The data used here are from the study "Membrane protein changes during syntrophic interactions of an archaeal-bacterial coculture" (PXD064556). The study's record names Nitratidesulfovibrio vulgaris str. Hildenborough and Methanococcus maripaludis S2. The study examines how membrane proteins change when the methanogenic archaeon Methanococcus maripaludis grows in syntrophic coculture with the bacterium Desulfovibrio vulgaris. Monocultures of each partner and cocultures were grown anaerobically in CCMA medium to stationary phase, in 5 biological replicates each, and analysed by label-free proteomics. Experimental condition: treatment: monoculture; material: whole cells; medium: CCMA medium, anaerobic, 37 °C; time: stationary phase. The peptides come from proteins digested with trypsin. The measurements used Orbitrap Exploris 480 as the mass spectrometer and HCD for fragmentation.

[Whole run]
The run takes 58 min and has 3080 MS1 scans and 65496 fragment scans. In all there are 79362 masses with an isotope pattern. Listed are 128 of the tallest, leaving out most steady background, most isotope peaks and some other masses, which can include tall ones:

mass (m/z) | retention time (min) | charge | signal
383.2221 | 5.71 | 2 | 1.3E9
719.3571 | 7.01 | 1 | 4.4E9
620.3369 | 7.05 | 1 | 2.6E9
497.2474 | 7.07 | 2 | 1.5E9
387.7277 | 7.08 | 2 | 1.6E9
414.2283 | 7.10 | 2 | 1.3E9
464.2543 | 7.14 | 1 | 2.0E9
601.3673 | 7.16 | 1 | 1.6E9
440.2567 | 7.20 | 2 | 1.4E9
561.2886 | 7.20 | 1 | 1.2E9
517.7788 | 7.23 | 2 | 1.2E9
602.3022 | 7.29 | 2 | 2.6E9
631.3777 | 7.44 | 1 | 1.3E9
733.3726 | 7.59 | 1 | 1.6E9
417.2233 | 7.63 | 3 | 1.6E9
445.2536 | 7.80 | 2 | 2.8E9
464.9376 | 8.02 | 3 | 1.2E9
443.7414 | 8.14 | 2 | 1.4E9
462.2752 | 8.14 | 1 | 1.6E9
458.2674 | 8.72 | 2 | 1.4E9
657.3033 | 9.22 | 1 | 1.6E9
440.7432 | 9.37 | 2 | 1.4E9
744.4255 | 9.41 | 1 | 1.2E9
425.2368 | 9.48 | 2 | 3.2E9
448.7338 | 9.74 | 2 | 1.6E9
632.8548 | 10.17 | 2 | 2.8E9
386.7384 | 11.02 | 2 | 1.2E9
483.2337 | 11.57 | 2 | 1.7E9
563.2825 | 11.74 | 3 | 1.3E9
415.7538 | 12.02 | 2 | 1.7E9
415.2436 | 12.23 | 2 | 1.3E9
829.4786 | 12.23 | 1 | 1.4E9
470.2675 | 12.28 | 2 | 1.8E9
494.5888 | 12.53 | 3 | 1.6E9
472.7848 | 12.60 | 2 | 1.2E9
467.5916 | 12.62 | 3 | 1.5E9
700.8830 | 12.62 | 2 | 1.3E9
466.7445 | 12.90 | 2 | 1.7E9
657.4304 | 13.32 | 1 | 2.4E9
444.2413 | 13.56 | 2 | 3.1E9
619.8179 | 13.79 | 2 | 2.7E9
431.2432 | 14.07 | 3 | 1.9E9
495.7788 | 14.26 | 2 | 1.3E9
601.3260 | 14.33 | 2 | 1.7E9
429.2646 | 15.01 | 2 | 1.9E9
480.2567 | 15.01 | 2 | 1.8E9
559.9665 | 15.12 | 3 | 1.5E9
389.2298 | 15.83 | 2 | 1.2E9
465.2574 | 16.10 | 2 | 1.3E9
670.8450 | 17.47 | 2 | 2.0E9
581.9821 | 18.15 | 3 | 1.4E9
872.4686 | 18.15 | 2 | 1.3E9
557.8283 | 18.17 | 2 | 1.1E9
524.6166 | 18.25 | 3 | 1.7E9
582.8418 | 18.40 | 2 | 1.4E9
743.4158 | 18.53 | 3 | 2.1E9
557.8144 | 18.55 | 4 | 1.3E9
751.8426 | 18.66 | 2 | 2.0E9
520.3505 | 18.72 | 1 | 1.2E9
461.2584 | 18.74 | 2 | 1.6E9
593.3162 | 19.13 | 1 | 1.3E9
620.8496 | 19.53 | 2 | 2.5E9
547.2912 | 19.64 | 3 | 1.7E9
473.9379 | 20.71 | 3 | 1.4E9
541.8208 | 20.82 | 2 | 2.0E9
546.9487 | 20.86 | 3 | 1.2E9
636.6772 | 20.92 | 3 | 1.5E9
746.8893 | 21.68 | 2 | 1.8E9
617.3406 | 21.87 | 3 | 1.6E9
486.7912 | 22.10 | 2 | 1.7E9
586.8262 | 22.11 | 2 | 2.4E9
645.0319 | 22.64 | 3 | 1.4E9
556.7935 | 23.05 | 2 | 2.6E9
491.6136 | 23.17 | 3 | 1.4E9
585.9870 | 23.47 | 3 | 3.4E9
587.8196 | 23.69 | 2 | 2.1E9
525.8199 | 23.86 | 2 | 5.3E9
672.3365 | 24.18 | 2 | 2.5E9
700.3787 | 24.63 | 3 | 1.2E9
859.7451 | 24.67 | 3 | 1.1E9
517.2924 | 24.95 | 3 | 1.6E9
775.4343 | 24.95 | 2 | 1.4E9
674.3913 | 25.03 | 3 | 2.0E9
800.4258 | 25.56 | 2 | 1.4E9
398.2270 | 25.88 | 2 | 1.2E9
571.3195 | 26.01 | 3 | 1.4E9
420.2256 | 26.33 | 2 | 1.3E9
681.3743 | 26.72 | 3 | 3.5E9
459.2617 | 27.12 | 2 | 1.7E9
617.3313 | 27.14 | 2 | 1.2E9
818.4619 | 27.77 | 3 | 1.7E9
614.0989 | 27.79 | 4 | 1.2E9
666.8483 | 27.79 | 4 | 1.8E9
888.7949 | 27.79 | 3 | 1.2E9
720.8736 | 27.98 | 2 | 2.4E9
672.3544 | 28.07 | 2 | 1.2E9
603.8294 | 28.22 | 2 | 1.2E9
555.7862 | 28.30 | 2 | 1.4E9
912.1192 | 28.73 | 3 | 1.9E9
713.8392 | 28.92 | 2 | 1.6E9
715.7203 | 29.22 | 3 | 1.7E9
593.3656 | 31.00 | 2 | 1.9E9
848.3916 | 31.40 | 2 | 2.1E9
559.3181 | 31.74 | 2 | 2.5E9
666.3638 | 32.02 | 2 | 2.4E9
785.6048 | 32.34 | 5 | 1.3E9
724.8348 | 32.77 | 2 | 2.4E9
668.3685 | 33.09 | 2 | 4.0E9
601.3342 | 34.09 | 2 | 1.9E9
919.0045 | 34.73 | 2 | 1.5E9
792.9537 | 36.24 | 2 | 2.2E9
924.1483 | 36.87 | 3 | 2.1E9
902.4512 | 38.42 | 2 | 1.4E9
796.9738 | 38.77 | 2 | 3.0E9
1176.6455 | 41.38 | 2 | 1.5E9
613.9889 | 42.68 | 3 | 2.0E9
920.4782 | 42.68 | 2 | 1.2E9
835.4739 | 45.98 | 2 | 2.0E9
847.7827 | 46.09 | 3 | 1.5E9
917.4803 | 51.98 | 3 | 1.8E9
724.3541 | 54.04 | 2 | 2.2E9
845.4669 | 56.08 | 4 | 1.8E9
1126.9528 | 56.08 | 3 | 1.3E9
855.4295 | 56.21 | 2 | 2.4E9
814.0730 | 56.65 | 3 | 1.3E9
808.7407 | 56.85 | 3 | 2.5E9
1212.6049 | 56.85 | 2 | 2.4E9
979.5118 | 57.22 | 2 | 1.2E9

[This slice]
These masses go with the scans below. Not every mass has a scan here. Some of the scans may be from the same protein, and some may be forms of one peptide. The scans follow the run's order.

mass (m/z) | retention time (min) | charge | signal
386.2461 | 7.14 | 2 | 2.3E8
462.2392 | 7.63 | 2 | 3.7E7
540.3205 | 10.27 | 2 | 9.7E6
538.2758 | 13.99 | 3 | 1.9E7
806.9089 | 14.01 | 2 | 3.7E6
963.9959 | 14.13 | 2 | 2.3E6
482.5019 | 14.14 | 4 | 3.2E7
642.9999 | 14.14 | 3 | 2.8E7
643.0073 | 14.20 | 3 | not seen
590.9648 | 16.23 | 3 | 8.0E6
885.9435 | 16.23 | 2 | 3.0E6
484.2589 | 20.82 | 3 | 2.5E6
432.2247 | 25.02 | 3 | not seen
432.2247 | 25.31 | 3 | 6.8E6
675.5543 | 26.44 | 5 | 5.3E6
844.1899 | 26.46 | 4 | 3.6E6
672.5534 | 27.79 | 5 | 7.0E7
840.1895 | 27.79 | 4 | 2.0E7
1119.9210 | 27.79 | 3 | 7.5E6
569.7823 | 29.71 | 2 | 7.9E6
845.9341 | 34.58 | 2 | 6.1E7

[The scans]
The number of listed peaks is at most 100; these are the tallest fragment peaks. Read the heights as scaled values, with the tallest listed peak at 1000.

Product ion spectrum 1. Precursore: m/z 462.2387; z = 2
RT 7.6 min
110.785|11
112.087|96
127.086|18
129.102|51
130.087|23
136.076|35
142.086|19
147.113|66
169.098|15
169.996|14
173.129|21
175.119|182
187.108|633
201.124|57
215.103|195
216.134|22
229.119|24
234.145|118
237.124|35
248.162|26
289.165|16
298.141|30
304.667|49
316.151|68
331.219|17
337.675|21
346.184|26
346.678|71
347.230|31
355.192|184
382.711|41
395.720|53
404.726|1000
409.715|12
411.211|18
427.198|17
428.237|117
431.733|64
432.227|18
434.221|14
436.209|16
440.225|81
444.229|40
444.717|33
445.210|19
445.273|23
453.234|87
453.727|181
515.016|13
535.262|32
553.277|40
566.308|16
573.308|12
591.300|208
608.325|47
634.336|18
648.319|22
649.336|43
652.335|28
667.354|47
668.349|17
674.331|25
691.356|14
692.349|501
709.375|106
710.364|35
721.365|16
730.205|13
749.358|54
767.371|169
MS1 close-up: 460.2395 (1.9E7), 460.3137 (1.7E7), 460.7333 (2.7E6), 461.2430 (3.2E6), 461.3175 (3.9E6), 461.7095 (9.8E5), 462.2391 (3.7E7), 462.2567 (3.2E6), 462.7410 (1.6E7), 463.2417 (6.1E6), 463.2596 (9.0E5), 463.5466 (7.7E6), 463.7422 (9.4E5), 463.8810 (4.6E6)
Ion assignments: y1+ 175.119 | y2+ 331.219 | y4+ 608.325 | y4++ 304.667 | y5+ 709.375 | y5++ 355.192 | y6++ 404.726 | b2+ 215.103 | b3+ 316.151 | b6+ 749.358 | y3-NH3+ 428.237 | y4-NH3+ 591.300 | y5-NH3+ 692.349 | y5-H2O++ 346.184 | y5-NH3++ 346.678 | y6-H2O++ 395.720 | b3-H2O+ 298.141 | a2+ 187.108 | a6+ 721.365 | precursor-H2O++ 453.234 | precursor-NH3++ 453.727 | VT-CO internal 173.129 | VT internal 201.124 | TYNR internal 535.262 | immonium R-NH3 112.087 | immonium Y 136.076
Best hit: DVTYNRR, likely
Protein: Type 2 DNA topoisomerase 6 subunit B (top6B, Q6LYK2), if the peptide is right

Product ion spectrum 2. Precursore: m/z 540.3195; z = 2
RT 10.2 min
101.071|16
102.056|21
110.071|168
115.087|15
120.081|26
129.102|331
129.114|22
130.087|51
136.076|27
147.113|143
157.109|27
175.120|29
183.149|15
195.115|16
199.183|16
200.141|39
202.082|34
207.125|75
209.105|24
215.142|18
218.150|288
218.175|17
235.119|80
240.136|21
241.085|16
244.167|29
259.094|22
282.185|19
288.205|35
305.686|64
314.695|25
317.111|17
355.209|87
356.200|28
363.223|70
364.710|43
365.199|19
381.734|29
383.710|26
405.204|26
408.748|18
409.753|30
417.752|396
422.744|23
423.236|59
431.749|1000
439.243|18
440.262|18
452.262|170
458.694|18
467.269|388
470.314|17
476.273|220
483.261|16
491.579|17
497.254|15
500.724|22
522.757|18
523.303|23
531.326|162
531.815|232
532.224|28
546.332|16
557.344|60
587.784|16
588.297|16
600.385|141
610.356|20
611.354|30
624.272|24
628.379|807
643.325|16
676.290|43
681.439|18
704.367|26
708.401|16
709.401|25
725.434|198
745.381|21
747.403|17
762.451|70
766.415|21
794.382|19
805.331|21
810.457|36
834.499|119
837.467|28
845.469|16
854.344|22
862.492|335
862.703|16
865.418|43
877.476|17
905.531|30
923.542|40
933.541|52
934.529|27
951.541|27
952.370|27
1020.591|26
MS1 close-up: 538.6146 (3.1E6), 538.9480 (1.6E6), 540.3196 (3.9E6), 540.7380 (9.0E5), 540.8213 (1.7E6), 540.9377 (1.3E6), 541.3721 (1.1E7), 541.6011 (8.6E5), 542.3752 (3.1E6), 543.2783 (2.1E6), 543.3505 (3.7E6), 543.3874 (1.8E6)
Ion assignments: y1+ 147.113 | y2+ 218.150 | y3+ 355.209 | y4+ 452.262 | y5+ 523.303 | y8+ 810.457 | y9+ 923.542 | b4+ 470.314 | b5+ 557.344 | b6+ 628.379 | b6++ 314.695 | b7+ 725.434 | b7++ 363.223 | b8+ 862.492 | b8++ 431.749 | b9+ 933.541 | b9++ 467.269 | y1-H2O+ 129.102 | y1-NH3+ 130.087 | y2-H2O+ 200.141 | y9-H2O+ 905.531 | b6-H2O+ 610.356 | b6-NH3+ 611.354 | b6-H2O++ 305.686 | b7-NH3+ 708.401 | b8-NH3+ 845.469 | b8-H2O++ 422.744 | b8-NH3++ 423.236 | a1+ 129.114 | a6+ 600.385 | a8+ 834.499 | precursor-H2O++ 531.326 | precursor-NH3++ 531.815 | PH-CO internal 207.125 | HA internal 209.105 | PH internal 235.119 | immonium H 110.071
Best hit: RISLSAPHAK, confident
Protein: Type 2 DNA topoisomerase 6 subunit B (top6B, Q6LYK2)

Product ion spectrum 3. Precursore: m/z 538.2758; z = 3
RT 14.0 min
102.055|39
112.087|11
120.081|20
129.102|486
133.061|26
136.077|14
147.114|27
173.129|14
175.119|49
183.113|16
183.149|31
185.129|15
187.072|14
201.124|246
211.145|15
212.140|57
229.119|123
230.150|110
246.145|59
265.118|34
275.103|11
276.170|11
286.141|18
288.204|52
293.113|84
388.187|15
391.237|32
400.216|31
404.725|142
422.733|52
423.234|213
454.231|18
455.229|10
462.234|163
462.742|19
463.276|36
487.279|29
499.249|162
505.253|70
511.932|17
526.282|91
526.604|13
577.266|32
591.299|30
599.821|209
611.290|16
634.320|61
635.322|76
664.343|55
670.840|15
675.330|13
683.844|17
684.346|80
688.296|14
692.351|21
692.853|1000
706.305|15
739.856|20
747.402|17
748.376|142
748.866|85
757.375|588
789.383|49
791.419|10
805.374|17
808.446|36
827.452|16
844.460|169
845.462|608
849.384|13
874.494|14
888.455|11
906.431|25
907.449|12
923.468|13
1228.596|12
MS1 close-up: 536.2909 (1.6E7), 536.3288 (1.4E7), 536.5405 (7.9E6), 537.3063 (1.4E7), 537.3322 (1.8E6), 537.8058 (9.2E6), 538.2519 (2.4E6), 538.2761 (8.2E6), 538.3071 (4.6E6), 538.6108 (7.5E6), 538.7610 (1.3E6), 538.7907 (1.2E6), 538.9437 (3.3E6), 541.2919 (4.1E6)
Ion assignments: y1+ 175.119 | y6+ 808.446 | y6++ 404.725 | y7+ 923.468 | y7++ 462.234 | y8++ 526.282 | y9++ 599.821 | y10++ 664.343 | y11++ 692.853 | y12++ 757.375 | y12+++ 505.253 | b2+ 229.119 | b3+ 286.141 | b7+ 805.374 | y4-NH3+ 591.299 | y5-NH3+ 692.351 | y6-NH3+ 791.419 | y11-H2O++ 683.844 | y11-NH3++ 684.346 | y12-H2O++ 748.376 | y12-NH3++ 748.866 | a2+ 201.124 | EG internal 187.072 | TY internal 265.118 | FK internal 276.170 | immonium E 102.055 | immonium R-NH3 112.087 | immonium F 120.081 | immonium Y 136.077
Best hit: VEGEFKDVTYNRR, confident
Protein: Type 2 DNA topoisomerase 6 subunit B (top6B, Q6LYK2)
Probable co-eluting peptide: TKPIGDAPFK (2+), giving y1+ 147.114 | b2+ 230.150 | y3+ 391.237 | y6+ 634.320 | y7+ 747.402 | y8+ 844.460

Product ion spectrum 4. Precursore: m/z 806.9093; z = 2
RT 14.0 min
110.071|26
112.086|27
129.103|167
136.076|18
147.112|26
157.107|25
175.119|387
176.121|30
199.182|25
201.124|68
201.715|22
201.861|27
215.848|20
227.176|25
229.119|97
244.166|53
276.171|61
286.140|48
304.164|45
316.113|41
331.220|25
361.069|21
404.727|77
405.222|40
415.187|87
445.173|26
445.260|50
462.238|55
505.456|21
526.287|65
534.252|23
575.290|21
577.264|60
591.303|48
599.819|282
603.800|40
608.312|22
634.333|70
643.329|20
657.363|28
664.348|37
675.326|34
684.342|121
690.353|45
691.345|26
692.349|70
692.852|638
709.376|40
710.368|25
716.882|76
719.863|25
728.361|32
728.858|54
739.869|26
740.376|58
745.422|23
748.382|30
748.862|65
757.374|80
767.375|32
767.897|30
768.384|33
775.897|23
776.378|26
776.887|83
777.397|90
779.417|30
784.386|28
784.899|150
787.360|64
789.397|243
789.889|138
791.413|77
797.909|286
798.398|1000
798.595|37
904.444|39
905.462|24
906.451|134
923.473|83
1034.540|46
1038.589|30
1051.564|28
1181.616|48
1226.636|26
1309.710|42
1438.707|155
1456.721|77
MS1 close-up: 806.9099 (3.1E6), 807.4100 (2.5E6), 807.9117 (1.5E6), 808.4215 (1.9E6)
The same neutral mass as scan 3, at another charge and at about the same time. Recurring here: that scan's y6++, y7+, y7++, y8++, y9++, y10++, y11++ and y12++.
Ion assignments: y1+ 175.119 | y2+ 331.220 | y3+ 445.260 | y5+ 709.376 | y6++ 404.727 | y7+ 923.473 | y7++ 462.238 | y8+ 1051.564 | y8++ 526.287 | y9++ 599.819 | y10++ 664.348 | y11++ 692.852 | y12++ 757.374 | b2+ 229.119 | b3+ 286.140 | b4+ 415.187 | b6+ 690.353 | b8+ 904.444 | b12+ 1438.707 | b12++ 719.863 | y1-H2O+ 157.107 | y4-NH3+ 591.303 | y5-NH3+ 692.349 | y6-NH3+ 791.413 | y7-H2O+ 905.462 | y7-NH3+ 906.451 | y8-NH3+ 1034.540 | y9-NH3+ 1181.616 | y11-NH3++ 684.342 | y12-H2O++ 748.382 | y12-NH3++ 748.862 | b7-H2O+ 787.360 | a2+ 201.124 | precursor-H2O++ 797.909 | precursor-NH3++ 798.398 | FK internal 276.171 | EGE internal 316.113 | immonium R-NH3 112.086 | immonium Y 136.076 | y1+ iso1 176.121
Best hit: VEGEFKDVTYNRR, confident
Protein: Type 2 DNA topoisomerase 6 subunit B (top6B, Q6LYK2)

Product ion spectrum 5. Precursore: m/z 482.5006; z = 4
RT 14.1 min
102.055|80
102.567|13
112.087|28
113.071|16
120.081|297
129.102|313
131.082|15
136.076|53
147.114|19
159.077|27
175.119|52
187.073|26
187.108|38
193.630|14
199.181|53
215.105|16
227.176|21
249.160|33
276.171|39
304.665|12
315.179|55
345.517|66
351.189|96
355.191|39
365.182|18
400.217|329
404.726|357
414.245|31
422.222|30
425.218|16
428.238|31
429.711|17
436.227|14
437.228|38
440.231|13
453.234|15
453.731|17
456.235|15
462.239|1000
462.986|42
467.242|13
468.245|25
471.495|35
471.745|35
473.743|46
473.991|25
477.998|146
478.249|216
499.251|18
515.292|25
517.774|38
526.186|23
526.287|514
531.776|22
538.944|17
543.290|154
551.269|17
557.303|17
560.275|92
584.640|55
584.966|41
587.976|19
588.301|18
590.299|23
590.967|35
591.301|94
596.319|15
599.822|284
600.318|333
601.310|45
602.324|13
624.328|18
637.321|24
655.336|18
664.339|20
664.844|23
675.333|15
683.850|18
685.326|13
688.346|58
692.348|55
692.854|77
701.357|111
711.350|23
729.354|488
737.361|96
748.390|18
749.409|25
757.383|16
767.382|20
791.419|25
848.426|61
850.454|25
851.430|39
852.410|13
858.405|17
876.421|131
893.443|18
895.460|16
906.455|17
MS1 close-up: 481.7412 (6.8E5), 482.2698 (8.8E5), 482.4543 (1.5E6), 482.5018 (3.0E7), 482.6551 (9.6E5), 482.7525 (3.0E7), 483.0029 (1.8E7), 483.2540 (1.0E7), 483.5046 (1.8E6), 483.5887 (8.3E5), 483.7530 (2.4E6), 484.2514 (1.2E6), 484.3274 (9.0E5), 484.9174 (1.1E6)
Compared with scan 3, this peptide measures about 314.17 Da heavier. Recurring here: scan 3's y1+, y6++, y7++, y8++, y9++, y10++, y11++ and y12++. Moved by the same mass: scan 3's b2+ to 543.290 (b5+ here), b3+ to 600.318 (b6+ here).
Ion assignments: y1+ 175.119 | y4++ 304.665 | y5++ 355.191 | y6++ 404.726 | y7++ 462.239 | y8++ 526.287 | y8+++ 351.189 | y9++ 599.822 | y9+++ 400.217 | y10++ 664.339 | y11++ 692.854 | y12++ 757.383 | y15++++ 468.245 | b2+ 159.077 | b3+ 315.179 | b4+ 414.245 | b5+ 543.290 | b6+ 600.318 | b7+ 729.354 | b7++ 365.182 | b8+ 876.421 | b10++ 560.275 | b15+++ 584.966 | y3-NH3+ 428.238 | y4-NH3+ 591.301 | y5-NH3+ 692.348 | y6-NH3+ 791.419 | y7-NH3+ 906.455 | y7-H2O++ 453.234 | y7-NH3++ 453.731 | y8-NH3++ 517.774 | y10-H2O++ 655.336 | y11-H2O++ 683.850 | b7-H2O+ 711.350 | b8-H2O+ 858.405 | b8-H2O++ 429.711 | b10-H2O++ 551.269 | a2+ 131.082 | a5+ 515.292 | a7+ 701.357 | a8+ 848.426 | precursor-H2O++++ 477.998 | precursor-NH3++++ 478.249 | EG internal 187.073 | DV-CO internal 187.108 | DV internal 215.105 | FK internal 276.171 | immonium E 102.055 | immonium R-NH3 112.087 | immonium F 120.081 | immonium Y 136.076 | y10++ iso1 664.844
Best hit: GTRVEGEFKDVTYNRR, confident
Protein: Type 2 DNA topoisomerase 6 subunit B (top6B, Q6LYK2)

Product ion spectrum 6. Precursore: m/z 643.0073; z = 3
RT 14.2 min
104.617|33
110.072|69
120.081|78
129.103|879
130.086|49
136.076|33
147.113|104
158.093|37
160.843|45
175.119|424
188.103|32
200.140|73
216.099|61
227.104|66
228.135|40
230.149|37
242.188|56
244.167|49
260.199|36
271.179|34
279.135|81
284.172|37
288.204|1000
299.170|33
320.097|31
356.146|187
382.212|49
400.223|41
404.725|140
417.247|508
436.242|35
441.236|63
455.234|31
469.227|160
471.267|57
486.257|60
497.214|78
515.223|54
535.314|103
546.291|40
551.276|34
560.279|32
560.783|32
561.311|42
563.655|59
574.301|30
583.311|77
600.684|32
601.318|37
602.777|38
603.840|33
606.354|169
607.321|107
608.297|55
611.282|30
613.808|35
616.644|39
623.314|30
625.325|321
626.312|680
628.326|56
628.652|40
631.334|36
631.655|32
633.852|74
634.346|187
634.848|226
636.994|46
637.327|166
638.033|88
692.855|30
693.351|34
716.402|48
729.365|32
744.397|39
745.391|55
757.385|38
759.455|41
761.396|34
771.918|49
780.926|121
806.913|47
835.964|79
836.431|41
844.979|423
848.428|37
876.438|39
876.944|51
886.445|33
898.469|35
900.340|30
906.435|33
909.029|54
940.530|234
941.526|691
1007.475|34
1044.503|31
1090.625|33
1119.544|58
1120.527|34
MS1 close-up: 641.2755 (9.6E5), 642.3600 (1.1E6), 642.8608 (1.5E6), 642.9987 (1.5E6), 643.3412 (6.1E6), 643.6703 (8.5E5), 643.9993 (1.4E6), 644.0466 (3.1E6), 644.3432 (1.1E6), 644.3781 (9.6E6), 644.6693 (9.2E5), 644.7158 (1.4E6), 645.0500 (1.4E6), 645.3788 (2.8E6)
The same neutral mass as scan 5, at another charge and at about the same time. Shared peaks include scan 5's b7+, b8+, b10++, y1+, y6++, y11++ and y12++.
Ion assignments: y1+ 175.119 | y6++ 404.725 | y11++ 692.855 | y12++ 757.385 | y13++ 806.913 | b3++ 158.093 | b7+ 729.365 | b8+ 876.438 | b10+ 1119.544 | b10++ 560.279 | b15++ 876.944 | y7-NH3+ 906.435 | b10-H2O++ 551.276 | a8+ 848.428 | precursor-H2O+++ 636.994 | precursor-NH3+++ 637.327 | immonium F 120.081 | immonium Y 136.076 | b10++ iso1 560.783 | y11++ iso1 693.351
Best hit: GTRVEGEFKDVTYNRR, probable
Protein: Type 2 DNA topoisomerase 6 subunit B (top6B, Q6LYK2)

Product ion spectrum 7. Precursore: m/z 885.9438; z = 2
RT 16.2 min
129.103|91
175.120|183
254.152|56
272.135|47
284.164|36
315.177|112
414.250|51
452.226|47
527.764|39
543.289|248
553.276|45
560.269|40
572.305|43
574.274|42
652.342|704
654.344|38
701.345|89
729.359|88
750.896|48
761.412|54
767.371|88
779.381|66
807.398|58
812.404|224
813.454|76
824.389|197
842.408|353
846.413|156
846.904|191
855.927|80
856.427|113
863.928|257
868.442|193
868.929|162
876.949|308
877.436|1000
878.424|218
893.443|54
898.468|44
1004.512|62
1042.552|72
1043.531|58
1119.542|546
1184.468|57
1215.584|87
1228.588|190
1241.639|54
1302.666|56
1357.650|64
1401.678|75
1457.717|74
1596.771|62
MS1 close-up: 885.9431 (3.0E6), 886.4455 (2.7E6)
Relative to scan 5, this peptide measures about 156.10 Da lighter. Shared peaks include that scan's b3+, b4+, b5+, b7+, b10++ and y1+.
Ion assignments: y1+ 175.120 | y3+ 452.226 | y4+ 553.276 | y5+ 652.342 | y6+ 767.371 | y8+ 1042.552 | y10+ 1228.588 | y11+ 1357.650 | b3+ 315.177 | b4+ 414.250 | b5+ 543.289 | b7+ 729.359 | b9+ 1004.512 | b10+ 1119.542 | b10++ 560.269 | b14+ 1596.771 | y2-NH3+ 272.135 | y7-NH3+ 878.424 | precursor-H2O++ 876.949 | precursor-NH3++ 877.436
Best hit: GTRVEGEFKDVTYNR, confident
Protein: Type 2 DNA topoisomerase 6 subunit B (top6B, Q6LYK2)

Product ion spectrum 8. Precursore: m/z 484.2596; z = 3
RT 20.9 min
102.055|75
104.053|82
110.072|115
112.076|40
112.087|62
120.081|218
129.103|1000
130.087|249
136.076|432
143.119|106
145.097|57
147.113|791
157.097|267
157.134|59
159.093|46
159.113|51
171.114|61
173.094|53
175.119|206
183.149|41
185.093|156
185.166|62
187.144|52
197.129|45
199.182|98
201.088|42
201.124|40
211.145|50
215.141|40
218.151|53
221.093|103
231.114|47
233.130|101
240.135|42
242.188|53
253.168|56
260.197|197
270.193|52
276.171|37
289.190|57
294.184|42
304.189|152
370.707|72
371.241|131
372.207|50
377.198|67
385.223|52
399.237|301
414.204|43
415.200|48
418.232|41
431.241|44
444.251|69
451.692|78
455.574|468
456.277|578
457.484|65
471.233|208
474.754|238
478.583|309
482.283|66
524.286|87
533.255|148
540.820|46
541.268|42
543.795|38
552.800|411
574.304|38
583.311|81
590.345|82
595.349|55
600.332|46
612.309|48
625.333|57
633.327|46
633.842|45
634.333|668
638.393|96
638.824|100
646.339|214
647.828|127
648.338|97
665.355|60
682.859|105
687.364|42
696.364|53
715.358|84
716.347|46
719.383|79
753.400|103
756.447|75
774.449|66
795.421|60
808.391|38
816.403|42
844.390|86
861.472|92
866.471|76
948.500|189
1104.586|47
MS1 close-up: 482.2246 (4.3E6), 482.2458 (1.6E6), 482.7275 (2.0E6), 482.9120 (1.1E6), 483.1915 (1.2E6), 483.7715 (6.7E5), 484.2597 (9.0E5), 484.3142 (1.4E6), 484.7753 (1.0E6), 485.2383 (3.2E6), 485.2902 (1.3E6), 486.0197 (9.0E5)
Ion assignments: y1+ 175.119 | y4++ 304.189 | y9++ 583.311 | y10++ 647.828 | b3+ 414.204 | b4+ 471.233 | b6+ 715.358 | b7+ 844.390 | b10++ 638.824 | y4-NH3+ 590.345 | y5-NH3+ 719.383 | y9-H2O++ 574.304 | a6+ 687.364 | a7+ 816.403 | precursor-NH3+++ 478.583 | immonium E 102.055 | immonium R-NH3 112.087 | immonium F 120.081 | immonium Y 136.076
Best hit: REQGPFEYLRR, probable
Protein: Type 2 DNA topoisomerase 6 subunit B (top6B, Q6LYK2)

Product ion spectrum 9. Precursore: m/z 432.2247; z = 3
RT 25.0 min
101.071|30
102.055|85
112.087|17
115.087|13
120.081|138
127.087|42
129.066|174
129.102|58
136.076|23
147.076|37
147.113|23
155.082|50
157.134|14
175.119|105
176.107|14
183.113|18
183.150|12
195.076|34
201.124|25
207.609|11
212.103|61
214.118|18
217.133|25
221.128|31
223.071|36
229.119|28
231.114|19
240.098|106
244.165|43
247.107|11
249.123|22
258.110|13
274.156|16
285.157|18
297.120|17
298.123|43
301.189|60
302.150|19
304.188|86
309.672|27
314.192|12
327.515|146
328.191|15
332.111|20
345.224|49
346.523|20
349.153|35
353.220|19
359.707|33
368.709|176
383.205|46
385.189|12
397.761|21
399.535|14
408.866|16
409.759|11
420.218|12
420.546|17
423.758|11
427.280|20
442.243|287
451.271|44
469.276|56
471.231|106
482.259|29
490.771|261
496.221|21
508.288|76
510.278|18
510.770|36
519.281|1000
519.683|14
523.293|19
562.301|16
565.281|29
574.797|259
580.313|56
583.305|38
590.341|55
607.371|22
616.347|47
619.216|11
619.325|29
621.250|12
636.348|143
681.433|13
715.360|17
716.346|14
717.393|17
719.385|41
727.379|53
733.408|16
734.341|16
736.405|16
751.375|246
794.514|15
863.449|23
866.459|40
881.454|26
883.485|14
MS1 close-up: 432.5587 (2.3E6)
Against scan 8, the neutral mass is about 156.10 Da lighter. The peaks in common include that scan's y1+, y4++ and y9++.
Ion assignments: y1+ 175.119 | y4+ 607.371 | y4++ 304.188 | y5+ 736.405 | y5++ 368.709 | y6+ 883.485 | y6++ 442.243 | y7++ 490.771 | y7+++ 327.515 | y8++ 519.281 | y8+++ 346.523 | y9++ 583.305 | b2+ 258.110 | y2-NH3+ 314.192 | y3-NH3+ 427.280 | y4-NH3+ 590.341 | y5-NH3+ 719.385 | y5-H2O++ 359.707 | y6-NH3+ 866.459 | y7-NH3++ 482.259 | y8-H2O++ 510.278 | y8-NH3++ 510.770 | y9-NH3++ 574.797 | b2-H2O+ 240.098 | b3-H2O+ 297.120 | a1+ 102.055 | GP-CO internal 127.087 | GP internal 155.082 | GPF internal 302.150 | EYLR internal 562.301 | immonium Q 101.071 | immonium R-NH3 112.087 | immonium F 120.081 | immonium Y 136.076
Best hit: EQGPFEYLRR, confident
Protein: Type 2 DNA topoisomerase 6 subunit B (top6B, Q6LYK2)

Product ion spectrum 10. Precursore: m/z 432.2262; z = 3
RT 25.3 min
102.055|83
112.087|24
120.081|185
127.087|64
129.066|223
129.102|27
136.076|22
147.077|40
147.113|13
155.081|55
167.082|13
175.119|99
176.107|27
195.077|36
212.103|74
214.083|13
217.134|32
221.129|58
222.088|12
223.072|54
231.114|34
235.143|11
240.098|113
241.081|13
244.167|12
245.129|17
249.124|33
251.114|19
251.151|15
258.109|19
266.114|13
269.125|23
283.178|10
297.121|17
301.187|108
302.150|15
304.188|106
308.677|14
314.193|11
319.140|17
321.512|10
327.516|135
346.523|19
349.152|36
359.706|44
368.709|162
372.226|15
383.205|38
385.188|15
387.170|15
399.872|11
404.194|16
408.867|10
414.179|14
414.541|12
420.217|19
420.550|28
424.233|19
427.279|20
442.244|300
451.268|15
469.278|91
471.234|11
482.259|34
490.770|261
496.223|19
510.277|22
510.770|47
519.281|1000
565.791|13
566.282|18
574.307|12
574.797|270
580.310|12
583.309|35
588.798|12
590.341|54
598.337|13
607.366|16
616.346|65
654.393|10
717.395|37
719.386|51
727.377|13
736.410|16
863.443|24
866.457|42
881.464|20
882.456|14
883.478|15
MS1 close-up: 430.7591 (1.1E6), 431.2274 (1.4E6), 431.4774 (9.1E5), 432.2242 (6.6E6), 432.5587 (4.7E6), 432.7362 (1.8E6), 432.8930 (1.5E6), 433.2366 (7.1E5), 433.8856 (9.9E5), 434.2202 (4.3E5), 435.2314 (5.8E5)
The same precursor as scan 9 and at about the same time. Recurring here: scan 9's y5++, y6+, y6++, y7++, y7+++, y8++, y8+++ and y9++.
Ion assignments: y1+ 175.119 | y4+ 607.366 | y4++ 304.188 | y5+ 736.410 | y5++ 368.709 | y6+ 883.478 | y6++ 442.244 | y7++ 490.770 | y7+++ 327.516 | y8++ 519.281 | y8+++ 346.523 | y9++ 583.309 | b2+ 258.109 | y2-NH3+ 314.193 | y3-NH3+ 427.279 | y4-NH3+ 590.341 | y5-NH3+ 719.386 | y5-H2O++ 359.706 | y6-NH3+ 866.457 | y7-NH3++ 482.259 | y8-H2O++ 510.277 | y8-NH3++ 510.770 | y9-H2O++ 574.307 | y9-NH3++ 574.797 | b2-H2O+ 240.098 | b2-NH3+ 241.081 | b3-H2O+ 297.121 | a1+ 102.055 | GP-CO internal 127.087 | GP internal 155.081 | PF-CO internal 217.134 | PF internal 245.129 | GPF internal 302.150 | immonium R-NH3 112.087 | immonium F 120.081 | immonium Y 136.076
Best hit: EQGPFEYLRR, confident
Protein: Type 2 DNA topoisomerase 6 subunit B (top6B, Q6LYK2)

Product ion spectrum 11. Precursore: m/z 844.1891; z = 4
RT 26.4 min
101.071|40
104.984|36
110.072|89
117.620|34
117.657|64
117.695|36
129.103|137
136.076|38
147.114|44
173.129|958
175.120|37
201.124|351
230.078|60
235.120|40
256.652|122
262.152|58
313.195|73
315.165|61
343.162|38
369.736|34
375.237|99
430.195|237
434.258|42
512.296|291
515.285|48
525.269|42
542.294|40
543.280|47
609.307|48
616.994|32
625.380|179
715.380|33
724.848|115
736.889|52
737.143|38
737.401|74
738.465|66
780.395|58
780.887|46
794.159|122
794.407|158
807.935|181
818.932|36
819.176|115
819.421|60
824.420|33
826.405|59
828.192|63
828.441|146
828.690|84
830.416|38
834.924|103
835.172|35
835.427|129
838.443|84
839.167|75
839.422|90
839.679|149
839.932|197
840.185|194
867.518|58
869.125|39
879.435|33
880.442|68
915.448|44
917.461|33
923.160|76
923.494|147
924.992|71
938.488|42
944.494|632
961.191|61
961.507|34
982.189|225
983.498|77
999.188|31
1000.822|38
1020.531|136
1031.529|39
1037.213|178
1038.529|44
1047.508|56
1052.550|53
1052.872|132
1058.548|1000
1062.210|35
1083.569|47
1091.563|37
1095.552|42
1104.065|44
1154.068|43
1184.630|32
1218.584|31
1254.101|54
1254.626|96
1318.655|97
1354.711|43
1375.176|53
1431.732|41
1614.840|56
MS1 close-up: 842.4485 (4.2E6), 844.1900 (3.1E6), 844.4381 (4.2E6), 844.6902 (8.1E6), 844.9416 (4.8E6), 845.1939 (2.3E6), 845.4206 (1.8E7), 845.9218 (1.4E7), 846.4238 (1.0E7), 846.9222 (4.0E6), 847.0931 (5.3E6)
Ion assignments: y1+ 175.120 | y2+ 262.152 | y3+ 375.237 | y4+ 512.296 | y4++ 256.652 | y5+ 625.380 | y5++ 313.195 | y6+ 738.465 | y6++ 369.736 | y7+ 867.518 | y7++ 434.258 | y9++ 542.294 | y10+ 1184.630 | y14+ 1614.840 | y14++ 807.935 | y16++ 924.992 | y16+++ 616.994 | y22+++ 869.125 | y24+++ 944.494 | y25+++ 982.189 | y26+++ 1020.531 | y27+++ 1058.548 | y27++++ 794.159 | y28+++ 1091.563 | y28++++ 818.932 | b2+ 201.124 | b3+ 315.165 | b4+ 430.195 | b5+ 543.280 | b15++ 880.442 | b19++ 1095.552 | b23++ 1318.655 | b23+++ 879.435 | b24++ 1375.176 | b25++ 1431.732 | b5-H2O+ 525.269 | a2+ 173.129 | a5+ 515.285 | precursor-CH4SO++++ 828.192 | precursor-H2O++++ 839.679 | precursor-NH3++++ 839.932 | ND internal 230.078 | PH internal 235.120 | NDI internal 343.162 | immonium H 110.072 | immonium Y 136.076 | y27++++ iso1 794.407 | y28++++ iso1 819.176 | y28++++ iso2 819.421 | precursor-CH4SO++++ iso1 828.441 | precursor-CH4SO++++ iso2 828.690 | precursor-NH3++++ iso1 840.185
Best hit: TVNDIPERPEVM[+15.9949]KPHPYGLTTDELLHISR, confident
Protein: Type 2 DNA topoisomerase 6 subunit B (top6B, Q6LYK2)

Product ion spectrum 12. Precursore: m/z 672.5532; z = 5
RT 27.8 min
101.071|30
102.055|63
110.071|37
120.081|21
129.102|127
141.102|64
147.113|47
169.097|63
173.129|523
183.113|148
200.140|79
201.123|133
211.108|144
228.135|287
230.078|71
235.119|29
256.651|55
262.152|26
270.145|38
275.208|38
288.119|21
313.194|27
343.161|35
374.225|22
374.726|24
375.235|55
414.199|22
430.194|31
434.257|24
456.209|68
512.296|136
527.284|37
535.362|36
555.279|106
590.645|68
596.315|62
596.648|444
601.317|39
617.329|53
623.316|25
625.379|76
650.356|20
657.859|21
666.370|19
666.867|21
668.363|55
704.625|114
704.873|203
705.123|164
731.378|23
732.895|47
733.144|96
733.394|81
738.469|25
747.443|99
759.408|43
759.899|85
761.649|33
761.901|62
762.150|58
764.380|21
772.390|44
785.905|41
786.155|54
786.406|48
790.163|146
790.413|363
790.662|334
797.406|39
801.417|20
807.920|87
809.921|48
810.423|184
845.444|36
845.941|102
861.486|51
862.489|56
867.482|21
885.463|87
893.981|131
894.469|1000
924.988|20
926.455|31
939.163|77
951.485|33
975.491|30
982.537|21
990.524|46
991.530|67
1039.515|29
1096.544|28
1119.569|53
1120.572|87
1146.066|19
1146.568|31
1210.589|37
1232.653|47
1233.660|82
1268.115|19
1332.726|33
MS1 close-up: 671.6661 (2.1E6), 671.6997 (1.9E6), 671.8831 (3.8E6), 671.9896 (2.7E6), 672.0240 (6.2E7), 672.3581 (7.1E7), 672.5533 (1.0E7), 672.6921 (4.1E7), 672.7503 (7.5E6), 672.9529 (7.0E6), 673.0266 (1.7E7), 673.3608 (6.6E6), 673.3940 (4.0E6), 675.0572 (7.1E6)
Ion assignments: y2+ 262.152 | y3+ 375.235 | y4+ 512.296 | y4++ 256.651 | y5+ 625.379 | y5++ 313.194 | y6+ 738.469 | y7++ 434.257 | y8+ 982.537 | y13++ 759.408 | y16++ 924.988 | y24+++ 939.163 | b2+ 201.123 | b4+ 430.194 | b2-H2O+ 183.113 | a2+ 173.129 | immonium E 102.055 | immonium H 110.071
Best hit: TVNDIPERPEVMKPHPYGLTTDELLHISR at M+1, probable / TVN[+0.9840]DIPERPEVMKPHPYGLTTDELLHISR, unlikely
Protein: Type 2 DNA topoisomerase 6 subunit B (top6B, Q6LYK2)

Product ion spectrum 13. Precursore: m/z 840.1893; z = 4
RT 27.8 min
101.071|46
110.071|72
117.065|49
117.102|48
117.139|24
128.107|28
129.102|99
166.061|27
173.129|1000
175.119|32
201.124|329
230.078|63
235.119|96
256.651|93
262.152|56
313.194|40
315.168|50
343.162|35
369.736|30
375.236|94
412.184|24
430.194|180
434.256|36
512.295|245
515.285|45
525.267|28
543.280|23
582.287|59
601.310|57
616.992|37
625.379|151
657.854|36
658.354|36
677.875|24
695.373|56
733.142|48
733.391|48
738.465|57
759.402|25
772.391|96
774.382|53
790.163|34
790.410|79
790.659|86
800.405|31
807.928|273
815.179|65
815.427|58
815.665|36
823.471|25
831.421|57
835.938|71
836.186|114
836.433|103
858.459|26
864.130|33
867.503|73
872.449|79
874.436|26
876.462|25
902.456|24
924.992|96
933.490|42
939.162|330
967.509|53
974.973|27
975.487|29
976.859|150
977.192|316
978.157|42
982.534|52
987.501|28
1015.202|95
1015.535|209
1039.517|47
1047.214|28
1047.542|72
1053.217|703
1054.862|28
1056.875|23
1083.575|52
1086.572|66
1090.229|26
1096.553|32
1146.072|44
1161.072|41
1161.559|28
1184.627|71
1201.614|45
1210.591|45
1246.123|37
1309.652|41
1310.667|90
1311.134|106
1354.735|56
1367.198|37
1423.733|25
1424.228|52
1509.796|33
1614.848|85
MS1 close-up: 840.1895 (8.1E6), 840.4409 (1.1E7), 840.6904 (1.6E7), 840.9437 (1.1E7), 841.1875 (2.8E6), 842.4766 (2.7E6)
Compared with scan 11, this peptide measures about 16.00 Da lighter. The peaks in common include that scan's y6++, y7+, y7++, y10+, y14+, y14++, y16++ and y16+++. Shifted by that mass, divided by the ion's charge: scan 11's b15++ to 872.449, b24++ to 1367.198, b25++ to 1423.733, y24+++ to 939.162, y25+++ to 976.859.
Ion assignments: y1+ 175.119 | y2+ 262.152 | y3+ 375.236 | y4+ 512.295 | y4++ 256.651 | y5+ 625.379 | y5++ 313.194 | y6+ 738.465 | y6++ 369.736 | y7+ 867.503 | y7++ 434.256 | y8+ 982.534 | y9+ 1083.575 | y10+ 1184.627 | y12+ 1354.735 | y12++ 677.875 | y13++ 759.402 | y14+ 1614.848 | y14++ 807.928 | y15++ 876.462 | y16++ 924.992 | y16+++ 616.992 | y24+++ 939.162 | y25+++ 976.859 | y26+++ 1015.202 | y27+++ 1053.217 | y27++++ 790.163 | b2+ 201.124 | b3+ 315.168 | b4+ 430.194 | b5+ 543.280 | b13+ 1509.796 | b15++ 872.449 | b22++ 1246.123 | b24++ 1367.198 | b25++ 1423.733 | b4-H2O+ 412.184 | b5-H2O+ 525.267 | a2+ 173.129 | a5+ 515.285 | precursor-NH3++++ 835.938 | ND internal 230.078 | PH internal 235.119 | NDI internal 343.162 | immonium H 110.071 | y27++++ iso1 790.410 | y27++++ iso2 790.659 | precursor-NH3++++ iso1 836.186 | precursor-NH3++++ iso2 836.433 | y25+++ iso1 977.192 | y26+++ iso1 1015.535 | b25++ iso1 1424.228
Best hit: TVNDIPERPEVMKPHPYGLTTDELLHISR, confident
Protein: Type 2 DNA topoisomerase 6 subunit B (top6B, Q6LYK2)

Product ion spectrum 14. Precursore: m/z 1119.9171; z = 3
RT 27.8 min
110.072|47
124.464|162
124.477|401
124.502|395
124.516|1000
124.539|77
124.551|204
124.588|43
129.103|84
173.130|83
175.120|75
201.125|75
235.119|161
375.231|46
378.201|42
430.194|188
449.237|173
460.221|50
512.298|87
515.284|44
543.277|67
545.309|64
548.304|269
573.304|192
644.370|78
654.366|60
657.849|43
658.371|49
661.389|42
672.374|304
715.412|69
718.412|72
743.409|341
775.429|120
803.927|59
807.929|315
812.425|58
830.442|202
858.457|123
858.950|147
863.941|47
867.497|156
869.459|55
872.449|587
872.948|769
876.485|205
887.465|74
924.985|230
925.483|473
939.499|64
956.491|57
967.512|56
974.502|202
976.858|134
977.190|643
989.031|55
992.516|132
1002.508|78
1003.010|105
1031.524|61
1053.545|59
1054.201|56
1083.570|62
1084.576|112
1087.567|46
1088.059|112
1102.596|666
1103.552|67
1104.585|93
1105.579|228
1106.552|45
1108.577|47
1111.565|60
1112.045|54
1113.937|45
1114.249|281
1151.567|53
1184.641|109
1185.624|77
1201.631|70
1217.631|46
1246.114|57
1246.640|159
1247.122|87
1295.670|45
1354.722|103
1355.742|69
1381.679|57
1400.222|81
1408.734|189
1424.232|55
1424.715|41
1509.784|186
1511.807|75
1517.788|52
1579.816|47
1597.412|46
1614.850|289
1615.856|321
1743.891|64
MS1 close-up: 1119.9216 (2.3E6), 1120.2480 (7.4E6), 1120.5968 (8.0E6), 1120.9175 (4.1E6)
The same neutral mass as scan 13, at another charge and at about the same time. Recurring here: scan 13's y4+, y7+, y9+, y10+, y12+, y14+, y14++ and y16++.
Ion assignments: y1+ 175.120 | y3+ 375.231 | y4+ 512.298 | y7+ 867.497 | y9+ 1083.570 | y10+ 1184.641 | y12+ 1354.722 | y13+ 1517.788 | y14+ 1614.850 | y14++ 807.929 | y16++ 924.985 | y17++ 989.031 | b2+ 201.125 | b4+ 430.194 | b5+ 543.277 | b8+ 925.483 | b10+ 1151.567 | b12+ 1381.679 | b13+ 1509.784 | b14++ 803.927 | b15+ 1743.891 | b15++ 872.449 | b17++ 1002.508 | b19++ 1087.567 | b22++ 1246.114 | b15-NH3++ 863.941 | a2+ 173.130 | a5+ 515.284 | precursor-NH3+++ 1114.249 | immonium H 110.072 | b15++ iso1 872.948 | b17++ iso1 1003.010 | b19++ iso1 1088.059 | y14+ iso1 1615.856
Best hit: TVNDIPERPEVMKPHPYGLTTDELLHISR, confident
Protein: Type 2 DNA topoisomerase 6 subunit B (top6B, Q6LYK2)

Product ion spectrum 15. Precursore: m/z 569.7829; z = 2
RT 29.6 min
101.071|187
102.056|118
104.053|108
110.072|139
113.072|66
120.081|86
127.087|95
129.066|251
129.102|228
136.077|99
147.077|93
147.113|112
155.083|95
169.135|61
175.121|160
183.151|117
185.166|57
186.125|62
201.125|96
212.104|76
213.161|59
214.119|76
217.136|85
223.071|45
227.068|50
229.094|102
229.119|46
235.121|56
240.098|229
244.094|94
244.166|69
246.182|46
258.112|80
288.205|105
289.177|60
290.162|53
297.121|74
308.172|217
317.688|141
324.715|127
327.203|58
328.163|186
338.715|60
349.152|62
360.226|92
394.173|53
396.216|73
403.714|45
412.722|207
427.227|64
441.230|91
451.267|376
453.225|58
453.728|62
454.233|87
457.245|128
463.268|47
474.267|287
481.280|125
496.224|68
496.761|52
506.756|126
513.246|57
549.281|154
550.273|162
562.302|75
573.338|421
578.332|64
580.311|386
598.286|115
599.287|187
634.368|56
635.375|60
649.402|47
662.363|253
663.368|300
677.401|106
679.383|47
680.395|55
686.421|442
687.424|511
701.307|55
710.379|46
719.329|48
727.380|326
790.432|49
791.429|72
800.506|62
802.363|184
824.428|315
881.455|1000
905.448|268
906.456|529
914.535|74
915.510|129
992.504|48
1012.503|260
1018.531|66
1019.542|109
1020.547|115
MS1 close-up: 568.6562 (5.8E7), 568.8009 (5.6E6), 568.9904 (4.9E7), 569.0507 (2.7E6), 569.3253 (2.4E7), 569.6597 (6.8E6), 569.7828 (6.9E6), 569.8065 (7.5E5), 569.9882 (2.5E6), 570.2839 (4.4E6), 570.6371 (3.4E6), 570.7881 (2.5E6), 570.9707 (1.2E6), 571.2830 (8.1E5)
Compared with scan 9, this peptide measures about 156.10 Da lighter. Recurring here: scan 9's b2+ and y1+. Shifted by that mass, divided by the ion's charge: scan 9's y4+ to 451.267 (y3+ here), y5+ to 580.311 (y4+ here), y6+ to 727.380 (y5+ here), y7++ to 412.722 (y6++ here), y8++ to 441.230 (y7++ here).
Ion assignments: y1+ 175.121 | y2+ 288.205 | y3+ 451.267 | y4+ 580.311 | y5+ 727.380 | y6+ 824.428 | y6++ 412.722 | y7+ 881.455 | y7++ 441.230 | b2+ 258.112 | y4-H2O+ 562.302 | y6-H2O++ 403.714 | b2-H2O+ 240.098 | b3-H2O+ 297.121 | b4-H2O+ 394.173 | a1+ 102.056 | immonium Q 101.071 | immonium F 120.081 | immonium Y 136.077
Best hit: EQGPFEYLR, confident
Protein: Type 2 DNA topoisomerase 6 subunit B (top6B, Q6LYK2)
Probable co-eluting peptide: GLHPSGLQDILVNNVK (3+), giving y1+ 147.113 | y2+ 246.182 | b3+ 308.172 | y3+ 360.226 | y4+ 474.267 | b6+ 549.281 | y5+ 573.338 | b7+ 662.363 | y6+ 686.421 | b9+ 905.448 | y8+ 914.535 | b10+ 1018.531

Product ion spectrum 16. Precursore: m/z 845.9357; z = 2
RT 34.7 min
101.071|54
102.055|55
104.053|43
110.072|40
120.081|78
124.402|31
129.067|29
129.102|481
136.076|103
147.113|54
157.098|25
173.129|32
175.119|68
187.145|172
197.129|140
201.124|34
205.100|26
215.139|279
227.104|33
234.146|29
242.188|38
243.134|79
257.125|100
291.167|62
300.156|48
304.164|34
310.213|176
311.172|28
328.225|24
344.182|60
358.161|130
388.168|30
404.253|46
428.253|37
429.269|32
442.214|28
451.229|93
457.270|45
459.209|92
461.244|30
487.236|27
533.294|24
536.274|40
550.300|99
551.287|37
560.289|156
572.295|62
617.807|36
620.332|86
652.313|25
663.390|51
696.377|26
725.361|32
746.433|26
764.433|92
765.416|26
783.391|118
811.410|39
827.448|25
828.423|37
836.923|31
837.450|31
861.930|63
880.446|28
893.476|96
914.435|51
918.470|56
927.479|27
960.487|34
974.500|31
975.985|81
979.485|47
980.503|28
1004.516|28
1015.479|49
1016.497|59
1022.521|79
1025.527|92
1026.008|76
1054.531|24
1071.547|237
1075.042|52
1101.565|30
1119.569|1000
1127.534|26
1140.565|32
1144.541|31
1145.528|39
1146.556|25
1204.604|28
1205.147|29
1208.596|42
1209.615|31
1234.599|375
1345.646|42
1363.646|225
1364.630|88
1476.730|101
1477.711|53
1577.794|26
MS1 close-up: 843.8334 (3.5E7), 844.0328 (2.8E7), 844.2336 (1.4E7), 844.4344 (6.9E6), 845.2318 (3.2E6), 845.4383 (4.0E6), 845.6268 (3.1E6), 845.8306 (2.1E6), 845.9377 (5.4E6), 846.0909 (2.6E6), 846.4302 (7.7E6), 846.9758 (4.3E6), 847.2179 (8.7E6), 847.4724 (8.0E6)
Ion assignments: y1+ 175.119 | y2+ 304.164 | y3+ 451.229 | y4+ 550.300 | y5+ 663.390 | y6+ 764.433 | y7+ 893.476 | y8+ 1022.521 | y9+ 1119.569 | y9++ 560.289 | y10+ 1234.599 | y10++ 617.807 | y11+ 1363.646 | y12+ 1476.730 | y13+ 1577.794 | b2+ 215.139 | b3+ 328.225 | b4+ 457.270 | b5+ 572.295 | y6-H2O+ 746.433 | y8-H2O+ 1004.516 | y9-H2O+ 1101.565 | y9-H2O++ 551.287 | y11-H2O+ 1345.646 | b2-H2O+ 197.129 | b3-H2O+ 310.213 | a2+ 187.145 | a4+ 429.269 | precursor-H2O++ 836.923 | PE internal 227.104 | LE internal 243.134 | TLE internal 344.182 | LED internal 358.161 | TLED internal 459.209 | immonium E 102.055 | immonium F 120.081
Best hit: ITLEDPEETIVFER, confident
Protein: Type 2 DNA topoisomerase 6 subunit B (top6B, Q6LYK2)
Probable co-eluting peptide: AGQMVVDITGGEGIHPPNLMVGGMR (3+), giving b2+ 129.067 | b3+ 257.125 | b4+ 388.168 | b5+ 487.236 | y9+ 974.500 | y10+ 1071.547

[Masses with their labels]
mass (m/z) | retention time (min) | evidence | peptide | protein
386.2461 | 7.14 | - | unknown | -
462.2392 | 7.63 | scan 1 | DVTYNRR (uncertain) | top6B, if the peptide is right
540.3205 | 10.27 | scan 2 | RISLSAPHAK | top6B
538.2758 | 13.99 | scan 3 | VEGEFKDVTYNRR | top6B
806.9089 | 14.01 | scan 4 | VEGEFKDVTYNRR | top6B
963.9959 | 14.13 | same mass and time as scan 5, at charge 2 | GTRVEGEFKDVTYNRR | top6B
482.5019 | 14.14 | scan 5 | GTRVEGEFKDVTYNRR | top6B
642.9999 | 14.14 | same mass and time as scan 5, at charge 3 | GTRVEGEFKDVTYNRR | top6B
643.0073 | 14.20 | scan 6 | GTRVEGEFKDVTYNRR | top6B
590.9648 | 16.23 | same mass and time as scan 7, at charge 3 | GTRVEGEFKDVTYNR | top6B
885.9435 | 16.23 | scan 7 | GTRVEGEFKDVTYNR | top6B
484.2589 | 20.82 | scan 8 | REQGPFEYLRR | top6B
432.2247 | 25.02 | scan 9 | EQGPFEYLRR | top6B
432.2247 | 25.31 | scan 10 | EQGPFEYLRR | top6B
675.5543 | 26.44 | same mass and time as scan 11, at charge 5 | TVNDIPERPEVM[+15.9949]KPHPYGLTTDELLHISR | top6B
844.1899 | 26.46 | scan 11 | TVNDIPERPEVM[+15.9949]KPHPYGLTTDELLHISR | top6B
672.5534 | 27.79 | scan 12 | TVNDIPERPEVMKPHPYGLTTDELLHISR at M+1 | top6B
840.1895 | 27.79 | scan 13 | TVNDIPERPEVMKPHPYGLTTDELLHISR | top6B
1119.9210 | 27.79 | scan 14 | TVNDIPERPEVMKPHPYGLTTDELLHISR | top6B
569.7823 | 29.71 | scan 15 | EQGPFEYLR | top6B
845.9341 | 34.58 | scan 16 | ITLEDPEETIVFER | top6B

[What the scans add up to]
- Scans 2, 3, 4, 5, 6, 7, 8, 9, 10, 11, 12, 13, 14, 15 and 16: 9 peptides of Type 2 DNA topoisomerase 6 subunit B (top6B, Q6LYK2). These scans cover residues 175-252 of its 664 residues. Scan 1 may belong here too.